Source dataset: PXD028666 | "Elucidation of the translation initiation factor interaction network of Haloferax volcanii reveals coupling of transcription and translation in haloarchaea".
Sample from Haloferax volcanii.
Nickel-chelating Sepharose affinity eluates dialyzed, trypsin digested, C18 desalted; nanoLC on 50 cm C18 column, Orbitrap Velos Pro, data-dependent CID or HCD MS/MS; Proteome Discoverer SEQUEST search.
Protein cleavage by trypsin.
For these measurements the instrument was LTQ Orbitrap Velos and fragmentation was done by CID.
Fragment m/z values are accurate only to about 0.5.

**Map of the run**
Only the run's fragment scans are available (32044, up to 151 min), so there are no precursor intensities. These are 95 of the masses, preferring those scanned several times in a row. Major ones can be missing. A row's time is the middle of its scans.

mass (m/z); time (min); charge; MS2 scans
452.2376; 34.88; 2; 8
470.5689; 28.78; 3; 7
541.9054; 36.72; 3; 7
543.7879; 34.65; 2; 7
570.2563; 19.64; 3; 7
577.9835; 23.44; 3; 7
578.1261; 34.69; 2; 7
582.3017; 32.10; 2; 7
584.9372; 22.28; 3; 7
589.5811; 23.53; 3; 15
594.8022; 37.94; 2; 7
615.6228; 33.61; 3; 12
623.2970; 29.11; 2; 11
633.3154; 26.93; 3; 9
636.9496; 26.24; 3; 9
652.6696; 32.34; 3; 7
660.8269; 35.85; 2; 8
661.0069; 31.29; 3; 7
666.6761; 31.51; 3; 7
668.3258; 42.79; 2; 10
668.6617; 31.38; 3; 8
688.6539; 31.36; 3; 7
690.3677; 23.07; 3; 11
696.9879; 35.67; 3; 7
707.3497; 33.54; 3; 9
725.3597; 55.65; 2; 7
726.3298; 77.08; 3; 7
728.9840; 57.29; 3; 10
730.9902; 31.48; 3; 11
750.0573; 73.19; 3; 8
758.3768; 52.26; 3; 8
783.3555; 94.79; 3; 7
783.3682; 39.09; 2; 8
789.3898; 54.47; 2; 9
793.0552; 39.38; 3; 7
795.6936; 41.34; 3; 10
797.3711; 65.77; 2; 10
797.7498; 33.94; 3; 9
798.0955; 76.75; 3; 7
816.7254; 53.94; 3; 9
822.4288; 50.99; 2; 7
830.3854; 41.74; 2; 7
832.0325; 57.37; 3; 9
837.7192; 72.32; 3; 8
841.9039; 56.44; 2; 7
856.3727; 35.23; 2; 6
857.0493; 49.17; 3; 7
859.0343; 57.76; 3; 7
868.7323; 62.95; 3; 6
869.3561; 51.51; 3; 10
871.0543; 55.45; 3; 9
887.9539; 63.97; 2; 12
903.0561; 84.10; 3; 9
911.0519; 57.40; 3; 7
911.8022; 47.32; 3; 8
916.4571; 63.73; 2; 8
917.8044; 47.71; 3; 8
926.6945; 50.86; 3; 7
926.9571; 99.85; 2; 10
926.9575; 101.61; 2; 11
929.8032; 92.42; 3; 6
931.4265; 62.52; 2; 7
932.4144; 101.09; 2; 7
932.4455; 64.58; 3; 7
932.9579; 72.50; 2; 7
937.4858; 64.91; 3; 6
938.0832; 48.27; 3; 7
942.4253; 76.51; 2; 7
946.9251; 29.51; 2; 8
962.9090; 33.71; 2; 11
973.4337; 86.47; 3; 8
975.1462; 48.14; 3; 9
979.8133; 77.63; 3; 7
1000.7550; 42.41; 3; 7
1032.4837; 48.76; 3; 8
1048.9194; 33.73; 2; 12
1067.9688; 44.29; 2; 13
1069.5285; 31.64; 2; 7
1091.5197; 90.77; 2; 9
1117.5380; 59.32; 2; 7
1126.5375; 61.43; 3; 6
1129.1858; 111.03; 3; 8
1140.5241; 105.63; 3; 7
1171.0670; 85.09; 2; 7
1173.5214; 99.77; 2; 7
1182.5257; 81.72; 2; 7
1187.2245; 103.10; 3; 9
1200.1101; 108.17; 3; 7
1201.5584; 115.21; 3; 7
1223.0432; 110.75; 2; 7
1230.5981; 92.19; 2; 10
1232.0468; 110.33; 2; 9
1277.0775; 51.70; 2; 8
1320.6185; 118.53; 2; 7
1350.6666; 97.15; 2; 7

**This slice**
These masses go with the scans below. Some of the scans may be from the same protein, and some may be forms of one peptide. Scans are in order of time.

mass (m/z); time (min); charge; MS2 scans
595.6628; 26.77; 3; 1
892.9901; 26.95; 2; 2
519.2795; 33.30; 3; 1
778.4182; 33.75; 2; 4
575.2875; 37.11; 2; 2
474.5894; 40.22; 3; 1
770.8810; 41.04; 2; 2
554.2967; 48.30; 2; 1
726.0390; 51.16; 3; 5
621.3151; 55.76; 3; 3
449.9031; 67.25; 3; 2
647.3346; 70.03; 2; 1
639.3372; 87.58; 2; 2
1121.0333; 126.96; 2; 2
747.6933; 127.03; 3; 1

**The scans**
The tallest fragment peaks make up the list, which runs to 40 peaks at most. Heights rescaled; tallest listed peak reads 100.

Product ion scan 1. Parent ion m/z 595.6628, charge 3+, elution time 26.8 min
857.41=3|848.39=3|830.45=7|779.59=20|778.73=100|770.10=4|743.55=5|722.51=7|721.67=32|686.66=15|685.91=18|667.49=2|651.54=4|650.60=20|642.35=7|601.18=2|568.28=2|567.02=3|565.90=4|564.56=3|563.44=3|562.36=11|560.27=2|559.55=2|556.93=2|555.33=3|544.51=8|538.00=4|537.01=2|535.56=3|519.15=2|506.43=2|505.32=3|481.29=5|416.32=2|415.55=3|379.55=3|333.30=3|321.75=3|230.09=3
Proposed peptides:
* TKNAAVITGGDRANIQR	99%
Source protein: AAA family ATPase (FQA18_00705, A0A558GFI9)
Fragment matches: 778.73 (y15++), 721.67 (y14++), 650.60 (y12++), 562.36 (y16+++), 544.51 (y10++), 230.09 (b2+)

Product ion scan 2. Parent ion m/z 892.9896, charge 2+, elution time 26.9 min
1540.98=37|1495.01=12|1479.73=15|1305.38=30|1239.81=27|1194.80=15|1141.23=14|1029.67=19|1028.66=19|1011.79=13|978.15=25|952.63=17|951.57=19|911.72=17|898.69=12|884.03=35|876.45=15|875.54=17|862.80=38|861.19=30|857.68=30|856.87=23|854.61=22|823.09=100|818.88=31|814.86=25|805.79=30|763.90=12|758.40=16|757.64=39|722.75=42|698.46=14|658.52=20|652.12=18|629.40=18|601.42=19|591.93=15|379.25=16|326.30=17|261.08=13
Proposed peptides:
* TKNAAVITGGDRANIQR	90%
Source protein: AAA family ATPase (FQA18_00705, A0A558GFI9)
Fragment matches: 757.64 (y6+), 884.03 (prec-H2O++), 854.61 (y7-H2O+), 601.42 (y5+), 1028.66 (b11+), 911.72 (y8-H2O+), 326.30 (b3-H2O+), 591.93 (y11-H2O++), 698.46 (b7+)

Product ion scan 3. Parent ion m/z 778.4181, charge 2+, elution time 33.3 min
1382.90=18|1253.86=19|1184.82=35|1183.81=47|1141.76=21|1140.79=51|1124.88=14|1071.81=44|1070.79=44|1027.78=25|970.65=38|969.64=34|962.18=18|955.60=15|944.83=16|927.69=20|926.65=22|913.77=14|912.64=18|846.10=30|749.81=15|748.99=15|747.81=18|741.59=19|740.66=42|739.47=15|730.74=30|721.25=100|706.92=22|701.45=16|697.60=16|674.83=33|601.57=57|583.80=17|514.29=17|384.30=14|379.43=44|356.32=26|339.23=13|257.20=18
Proposed peptides:
* NAAVITGGDRANIQR	90%
Source protein: AAA family ATPase (FQA18_00705, A0A558GFI9)
Fragment matches: 601.57 (y5+), 1140.79 (b12+), 1183.81 (y11-NH3+), 1184.82 (y11-NH3+ isotope), 969.64 (y9-NH3+), 356.32 (b4+), 1141.76 (b12+ isotope), 1253.86 (b13+), 912.64 (y8-NH3+), 257.20 (b3+), 955.60 (b10+), 339.23 (b4-NH3+)

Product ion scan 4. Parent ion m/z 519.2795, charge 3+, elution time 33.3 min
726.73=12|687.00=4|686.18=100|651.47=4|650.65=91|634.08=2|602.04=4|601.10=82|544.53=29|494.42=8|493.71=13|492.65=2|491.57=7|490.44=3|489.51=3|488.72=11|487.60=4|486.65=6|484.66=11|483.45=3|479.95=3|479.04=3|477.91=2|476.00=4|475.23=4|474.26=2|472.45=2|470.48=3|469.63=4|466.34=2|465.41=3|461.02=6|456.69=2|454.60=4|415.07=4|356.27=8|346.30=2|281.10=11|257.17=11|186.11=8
Proposed peptides:
* NAAVITGGDRANIQR	99%
Source protein: AAA family ATPase (FQA18_00705, A0A558GFI9)
Fragment matches: 686.18 (y13++), 650.65 (y12++), 601.10 (y11++), 544.53 (y10++), 493.71 (y9++), 257.17 (b3+), 356.27 (b4+), 186.11 (b2+), 465.41 (y8++)

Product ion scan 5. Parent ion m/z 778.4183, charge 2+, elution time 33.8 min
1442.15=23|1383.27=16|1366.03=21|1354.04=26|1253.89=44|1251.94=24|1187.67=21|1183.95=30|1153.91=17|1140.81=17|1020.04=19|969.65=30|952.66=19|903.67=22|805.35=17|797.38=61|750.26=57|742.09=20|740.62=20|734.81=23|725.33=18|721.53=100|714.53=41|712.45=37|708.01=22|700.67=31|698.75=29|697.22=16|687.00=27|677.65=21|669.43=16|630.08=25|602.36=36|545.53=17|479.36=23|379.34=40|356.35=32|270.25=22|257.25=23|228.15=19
The same precursor as scan 3. Shared peaks include that scan's b3+, b4+, b12+ and b13+.
Proposed peptides:
* NAAVITGGDRANIQR	90%
Source protein: AAA family ATPase (FQA18_00705, A0A558GFI9)
Fragment matches: 721.53 (y14++), 1253.89 (b13+), 356.35 (b4+), 969.65 (y9-NH3+), 1442.15 (y14+), 257.25 (b3+), 740.62 (y6-NH3+), 1140.81 (b12+)

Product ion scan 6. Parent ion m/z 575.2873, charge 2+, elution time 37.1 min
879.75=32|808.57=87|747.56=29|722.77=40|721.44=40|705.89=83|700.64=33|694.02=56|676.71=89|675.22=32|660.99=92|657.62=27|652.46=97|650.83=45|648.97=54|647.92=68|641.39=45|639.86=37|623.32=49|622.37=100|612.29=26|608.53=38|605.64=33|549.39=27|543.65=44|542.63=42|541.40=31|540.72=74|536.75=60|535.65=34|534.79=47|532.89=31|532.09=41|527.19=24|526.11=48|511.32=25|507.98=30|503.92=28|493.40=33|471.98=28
Proposed peptides:
* GNVASVSMTGAR	90%
Source protein: Inositol-3-phosphate synthase (JK351_14630, A0A8T5CDY7)
Fragment matches: 622.37 (y6+), 808.57 (y8+), 623.32 (y6+ isotope), 721.44 (y7+), 511.32 (b6-NH3+)

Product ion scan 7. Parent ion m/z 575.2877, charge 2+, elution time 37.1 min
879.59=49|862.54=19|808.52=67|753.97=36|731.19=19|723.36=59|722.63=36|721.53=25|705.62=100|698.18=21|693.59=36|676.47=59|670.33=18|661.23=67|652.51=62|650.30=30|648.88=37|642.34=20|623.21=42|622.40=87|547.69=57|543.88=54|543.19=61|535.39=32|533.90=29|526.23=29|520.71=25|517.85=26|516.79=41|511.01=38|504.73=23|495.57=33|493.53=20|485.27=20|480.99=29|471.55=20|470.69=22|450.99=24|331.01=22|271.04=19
The same precursor as scan 6 and at about the same time. Recurring here: that scan's y6+, y7+ and y8+.
Proposed peptides:
* GNVASVSMTGAR	90%
Source protein: Inositol-3-phosphate synthase (JK351_14630, A0A8T5CDY7)
Fragment matches: 622.40 (y6+), 808.52 (y8+), 879.59 (y9+), 623.21 (y6+ isotope), 535.39 (y5+), 480.99 (y10-H2O++), 721.53 (y7+), 862.54 (y9-NH3+), 271.04 (b3+)

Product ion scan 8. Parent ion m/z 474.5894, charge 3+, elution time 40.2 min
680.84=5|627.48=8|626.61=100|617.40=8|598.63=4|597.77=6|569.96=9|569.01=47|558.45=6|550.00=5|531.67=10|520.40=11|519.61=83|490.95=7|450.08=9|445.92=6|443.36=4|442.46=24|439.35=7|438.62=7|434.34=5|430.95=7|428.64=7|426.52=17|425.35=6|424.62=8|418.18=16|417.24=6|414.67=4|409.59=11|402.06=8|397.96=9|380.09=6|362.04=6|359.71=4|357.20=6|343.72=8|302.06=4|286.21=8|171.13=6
Proposed peptides:
* GLDVGYMKPKGTR	99%
Source protein: AAA family ATPase (FQA18_00705, A0A558GFI9)
Fragment matches: 626.61 (y11++), 519.61 (y9++), 569.01 (y10++), 442.46 (b5+), 418.18 (y11+++), 409.59 (y7++), 617.40 (y11-H2O++), 343.72 (y6++), 286.21 (b3+), 490.95 (y8++), 171.13 (b2+), 558.45 (y5+)

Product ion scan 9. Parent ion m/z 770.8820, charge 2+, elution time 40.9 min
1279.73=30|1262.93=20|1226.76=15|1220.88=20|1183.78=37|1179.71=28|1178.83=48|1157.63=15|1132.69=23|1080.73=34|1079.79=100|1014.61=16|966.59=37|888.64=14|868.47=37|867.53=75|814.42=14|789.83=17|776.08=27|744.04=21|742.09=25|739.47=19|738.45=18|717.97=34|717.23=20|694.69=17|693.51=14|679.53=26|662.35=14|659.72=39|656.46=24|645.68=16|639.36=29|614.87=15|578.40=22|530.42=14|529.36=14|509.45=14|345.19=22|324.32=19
Proposed peptides:
* M(ox)NTVLVTSTGESTGK	99%
Source protein: AAA family ATPase (FQA18_00705, A0A558GFI9)
Fragment matches: 1079.79 (y11+), 867.53 (y9+), 1178.83 (y12+), 868.47 (y9+ isotope), 966.59 (y10+), 1080.73 (y11+ isotope), 1279.73 (y13+), 1179.71 (y12+ isotope), 679.53 (y7+), 656.46 (b6-H2O+), 1132.69 (b11-NH3+), 345.19 (b3-H2O+), 578.40 (y6+), 662.35 (y7-NH3+)

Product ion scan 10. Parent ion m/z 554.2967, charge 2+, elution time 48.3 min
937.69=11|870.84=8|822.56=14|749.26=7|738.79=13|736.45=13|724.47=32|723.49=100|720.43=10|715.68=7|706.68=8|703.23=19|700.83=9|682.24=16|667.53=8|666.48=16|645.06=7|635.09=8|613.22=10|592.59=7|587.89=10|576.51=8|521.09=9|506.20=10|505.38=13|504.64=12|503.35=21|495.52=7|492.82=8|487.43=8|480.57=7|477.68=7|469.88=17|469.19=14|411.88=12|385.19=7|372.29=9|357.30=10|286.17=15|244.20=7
Against scan 8, the neutral mass is about 314.17 Da lighter. The peaks in common include scan 8's b3+. Moved by the same mass, divided by the ion's charge: that scan's y5+ to 244.20 (y2+ here), y10++ to 411.88 (y7++ here).
Proposed peptides:
* GLDVGYMKPK	99%
Source protein: AAA family ATPase (FQA18_00705, A0A558GFI9)
Fragment matches: 723.49 (y6+), 724.47 (y6+ isotope), 503.35 (y4+), 666.48 (y5+), 286.17 (b3+), 822.56 (y7+), 736.45 (b7+), 411.88 (y7++), 937.69 (y8+), 357.30 (a4+), 372.29 (y3+), 667.53 (y5+ isotope), 385.19 (b4+), 244.20 (y2+)

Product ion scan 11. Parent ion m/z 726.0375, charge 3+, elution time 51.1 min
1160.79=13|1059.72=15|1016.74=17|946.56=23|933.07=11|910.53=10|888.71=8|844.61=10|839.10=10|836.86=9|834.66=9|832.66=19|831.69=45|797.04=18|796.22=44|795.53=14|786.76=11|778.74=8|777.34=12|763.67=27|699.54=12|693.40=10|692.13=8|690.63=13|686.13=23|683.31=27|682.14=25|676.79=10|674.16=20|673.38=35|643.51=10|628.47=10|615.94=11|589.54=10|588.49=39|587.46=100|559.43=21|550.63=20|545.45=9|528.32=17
Proposed peptides:
* GTRLQSSTGKTLDEDPMLAR	90%
Source protein: AAA family ATPase (FQA18_00705, A0A558GFI9)
Fragment matches: 587.46 (y5+), 831.69 (y7+ or b8+), 588.49 (y5+ isotope), 673.38 (y12++ or b13++), 946.56 (y8+), 559.43 (b11++), 550.63 (b11-H2O++), 1016.74 (b10+), 1059.72 (y9+), 795.53 (b15++), 1160.79 (y10+), 786.76 (b15-H2O++), 643.51 (b6+), 888.71 (b9+)

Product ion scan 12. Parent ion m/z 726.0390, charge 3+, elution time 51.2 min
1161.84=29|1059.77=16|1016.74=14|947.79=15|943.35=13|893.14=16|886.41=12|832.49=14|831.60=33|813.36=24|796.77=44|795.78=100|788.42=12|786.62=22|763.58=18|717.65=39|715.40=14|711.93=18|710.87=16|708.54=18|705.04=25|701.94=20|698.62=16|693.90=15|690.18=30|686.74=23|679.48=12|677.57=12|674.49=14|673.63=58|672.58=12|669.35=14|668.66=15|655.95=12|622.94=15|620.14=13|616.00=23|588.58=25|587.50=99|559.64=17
Same precursor as scan 11 and at about the same time. The peaks in common include scan 11's b10+, b11++, b15++, y5+ and y9+.
Proposed peptides:
* GTRLQSSTGKTLDEDPMLAR	90%
Source protein: AAA family ATPase (FQA18_00705, A0A558GFI9)
Fragment matches: 795.78 (b15++), 587.50 (y5+), 673.63 (y12++ or b13++), 831.60 (y7+ or b8+), 588.58 (y5+ isotope), 616.00 (b12++), 559.64 (b11++), 1059.77 (y9+), 1016.74 (b10+)

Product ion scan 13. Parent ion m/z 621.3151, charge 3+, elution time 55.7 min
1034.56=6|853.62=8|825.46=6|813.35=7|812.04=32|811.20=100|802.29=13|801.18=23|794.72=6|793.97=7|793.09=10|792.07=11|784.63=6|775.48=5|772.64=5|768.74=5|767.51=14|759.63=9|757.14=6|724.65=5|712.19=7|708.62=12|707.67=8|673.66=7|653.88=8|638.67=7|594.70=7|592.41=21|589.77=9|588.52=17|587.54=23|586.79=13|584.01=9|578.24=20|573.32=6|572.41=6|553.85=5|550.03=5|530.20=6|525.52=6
Proposed peptides:
* LQSSTGKTLDEDPMLAR	90%
Source protein: AAA family ATPase (FQA18_00705, A0A558GFI9)
Fragment matches: 811.20 (y15++), 587.54 (y5+), 767.51 (y14++), 584.01 (y16+++), 813.35 (y7-H2O+), 530.20 (y9++)

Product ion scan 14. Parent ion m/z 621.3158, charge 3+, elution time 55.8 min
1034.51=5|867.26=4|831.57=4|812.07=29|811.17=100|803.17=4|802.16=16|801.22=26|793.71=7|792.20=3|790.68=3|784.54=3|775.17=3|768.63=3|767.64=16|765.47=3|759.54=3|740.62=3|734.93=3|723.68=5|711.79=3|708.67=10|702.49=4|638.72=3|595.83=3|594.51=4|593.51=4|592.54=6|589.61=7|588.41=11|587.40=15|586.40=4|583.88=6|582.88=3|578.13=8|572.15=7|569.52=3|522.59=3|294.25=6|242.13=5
Same precursor as scan 13 and at about the same time. The peaks in common include scan 13's y5+, y14++ and y15++.
Proposed peptides:
* LQSSTGKTLDEDPMLAR	90%
Source protein: AAA family ATPase (FQA18_00705, A0A558GFI9)
Fragment matches: 811.17 (y15++), 767.64 (y14++), 587.40 (y5+), 294.25 (y5++), 242.13 (b2+), 831.57 (y7+)

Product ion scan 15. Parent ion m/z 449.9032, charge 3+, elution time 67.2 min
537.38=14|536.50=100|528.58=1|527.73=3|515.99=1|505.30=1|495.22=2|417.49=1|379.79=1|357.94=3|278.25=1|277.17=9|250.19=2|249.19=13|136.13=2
Proposed peptides:
* YIPDEVIHYAK	60%
Source protein: Amidohydrolase (JK351_18195, A0A8T5CFY2), if the peptide is right
Fragment matches: 536.50 (y9++), 249.19 (a2+), 277.17 (b2+), 357.94 (y9+++)

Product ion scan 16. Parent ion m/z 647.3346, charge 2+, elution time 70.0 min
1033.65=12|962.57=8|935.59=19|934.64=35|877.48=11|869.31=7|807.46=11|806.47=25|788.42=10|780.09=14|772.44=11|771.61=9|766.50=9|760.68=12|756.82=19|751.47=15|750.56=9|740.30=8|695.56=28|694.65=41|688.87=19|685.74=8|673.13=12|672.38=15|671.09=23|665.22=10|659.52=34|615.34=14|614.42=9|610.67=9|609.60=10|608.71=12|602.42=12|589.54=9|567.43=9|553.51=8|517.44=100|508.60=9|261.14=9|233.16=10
Proposed peptides:
* FLVGAM(ox)GGDAALR	99%
Source protein: AAA family ATPase (FQA18_00705, A0A558GFI9)
Fragment matches: 517.44 (y11++), 934.64 (y10+), 659.52 (y7+), 806.47 (y8+), 1033.65 (y11+), 602.42 (y6+), 877.48 (y9+), 807.46 (y8+ isotope), 261.14 (b2+)

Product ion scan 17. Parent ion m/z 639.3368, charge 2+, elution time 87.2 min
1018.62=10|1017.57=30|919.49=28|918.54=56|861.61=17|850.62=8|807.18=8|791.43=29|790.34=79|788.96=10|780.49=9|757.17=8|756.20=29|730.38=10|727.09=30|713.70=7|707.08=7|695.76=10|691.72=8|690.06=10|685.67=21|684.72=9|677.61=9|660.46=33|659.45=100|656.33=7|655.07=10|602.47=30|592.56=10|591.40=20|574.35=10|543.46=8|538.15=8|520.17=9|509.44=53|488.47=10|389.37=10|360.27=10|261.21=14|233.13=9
Relative to scan 16, the neutral mass is about 16.00 Da lighter. Shared peaks include scan 16's b2+, y6+ and y7+. Moved by the same mass, divided by the ion's charge: scan 16's y8+ to 790.34, y9+ to 861.61, y10+ to 918.54, y11+ to 1017.57, y11++ to 509.44.
Proposed peptides:
* FLVGAMGGDAALR	99%
Source protein: AAA family ATPase (FQA18_00705, A0A558GFI9)
Fragment matches: 659.45 (y7+), 790.34 (y8+), 918.54 (y10+), 509.44 (y11++), 660.46 (y7+ isotope), 1017.57 (y11+), 602.47 (y6+), 791.43 (y8+ isotope), 591.40 (a6+), 861.61 (y9+), 261.21 (b2+), 389.37 (a4+), 1018.62 (y11+ isotope), 488.47 (b5+), 360.27 (b3+), 233.13 (a2+)

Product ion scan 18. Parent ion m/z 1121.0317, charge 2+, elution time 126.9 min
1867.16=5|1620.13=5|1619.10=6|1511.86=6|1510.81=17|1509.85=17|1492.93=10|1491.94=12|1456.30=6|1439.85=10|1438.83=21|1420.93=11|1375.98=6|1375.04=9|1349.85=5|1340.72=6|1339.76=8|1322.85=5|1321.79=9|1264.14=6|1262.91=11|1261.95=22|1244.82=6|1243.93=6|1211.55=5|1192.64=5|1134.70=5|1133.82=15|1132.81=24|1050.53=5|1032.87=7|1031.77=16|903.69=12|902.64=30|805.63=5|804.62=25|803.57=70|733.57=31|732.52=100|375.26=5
Proposed peptides:
* VSDSAYDELETEVAPFLEAR	90%
Source protein: AAA family ATPase (FQA18_00705, A0A558GFI9)
Fragment matches: 732.52 (y6+), 803.57 (y7+), 733.57 (y6+ isotope), 902.64 (y8+), 804.62 (y7+ isotope), 1132.81 (y10+), 1261.95 (y11+), 1438.83 (b13+), 1510.81 (b14+ isotope), 1509.85 (b14+), 1031.77 (y9+), 1133.82 (y10+ isotope), 903.69 (y8+ isotope), 1491.94 (b14-H2O+), 1420.93 (b13-H2O+), 1262.91 (y11+ isotope), 1439.85 (b13+ isotope), 1492.93 (b14-H2O+ isotope), 1321.79 (b12-H2O+), 1375.04 (y12+), 1339.76 (b12+), 1032.87 (y9+ isotope), 1243.93 (y11-H2O+), 1340.72 (b12+ isotope), 1619.10 (y14+), 1375.98 (y12+ isotope), 1620.13 (y14+ isotope), 375.26 (y3+), 1867.16 (b17+), 1192.64 (b11-H2O+), 1322.85 (b12-H2O+ isotope)

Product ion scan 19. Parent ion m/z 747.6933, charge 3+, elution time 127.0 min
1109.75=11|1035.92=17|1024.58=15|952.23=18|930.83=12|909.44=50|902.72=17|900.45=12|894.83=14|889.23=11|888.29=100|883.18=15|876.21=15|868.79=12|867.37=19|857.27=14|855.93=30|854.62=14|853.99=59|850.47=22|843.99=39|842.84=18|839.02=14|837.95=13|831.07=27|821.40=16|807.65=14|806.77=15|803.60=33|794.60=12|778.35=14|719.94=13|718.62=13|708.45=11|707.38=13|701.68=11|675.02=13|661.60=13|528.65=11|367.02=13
Proposed peptides:
* VSDSAYDELETEVAPFLEAR	90%
Source protein: AAA family ATPase (FQA18_00705, A0A558GFI9)
Fragment matches: 803.60 (y7+), 867.37 (b8+), 902.72 (y8+), 661.60 (b12-H2O++), 367.02 (y6++), 719.94 (b13++), 1109.75 (b10+)

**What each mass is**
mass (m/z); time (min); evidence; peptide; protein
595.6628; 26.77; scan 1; TKNAAVITGGDRANIQR; AAA family ATPase (A0A558GFI9)
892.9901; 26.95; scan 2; TKNAAVITGGDRANIQR; AAA family ATPase (A0A558GFI9)
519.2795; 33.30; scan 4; NAAVITGGDRANIQR; AAA family ATPase (A0A558GFI9)
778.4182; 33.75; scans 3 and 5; NAAVITGGDRANIQR; AAA family ATPase (A0A558GFI9)
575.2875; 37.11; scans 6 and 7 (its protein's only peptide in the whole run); GNVASVSMTGAR; Inositol-3-phosphate synthase (A0A8T5CDY7) (rests on one peptide)
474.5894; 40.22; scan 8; GLDVGYMKPKGTR; AAA family ATPase (A0A558GFI9)
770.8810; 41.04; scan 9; M(ox)NTVLVTSTGESTGK; AAA family ATPase (A0A558GFI9)
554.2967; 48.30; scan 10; GLDVGYMKPK; AAA family ATPase (A0A558GFI9)
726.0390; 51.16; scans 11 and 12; GTRLQSSTGKTLDEDPMLAR; AAA family ATPase (A0A558GFI9)
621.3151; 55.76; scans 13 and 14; LQSSTGKTLDEDPMLAR; AAA family ATPase (A0A558GFI9)
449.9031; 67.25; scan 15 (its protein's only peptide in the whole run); YIPDEVIHYAK (uncertain); Amidohydrolase (A0A8T5CFY2), if the peptide is right (rests on one peptide)
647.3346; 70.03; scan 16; FLVGAM(ox)GGDAALR; AAA family ATPase (A0A558GFI9)
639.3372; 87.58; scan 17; FLVGAMGGDAALR; AAA family ATPase (A0A558GFI9)
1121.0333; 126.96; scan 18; VSDSAYDELETEVAPFLEAR; AAA family ATPase (A0A558GFI9)
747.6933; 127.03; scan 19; VSDSAYDELETEVAPFLEAR; AAA family ATPase (A0A558GFI9)

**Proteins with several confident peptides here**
- Scans 1, 2, 3, 4, 5, 8, 9, 10, 11, 12, 13, 14, 16, 17, 18 and 19: 9 peptides of AAA family ATPase (FQA18_00705, A0A558GFI9). These scans cover residues 1-15, 30-59, 176-195, 238-250 and 255-271 of its 378 residues.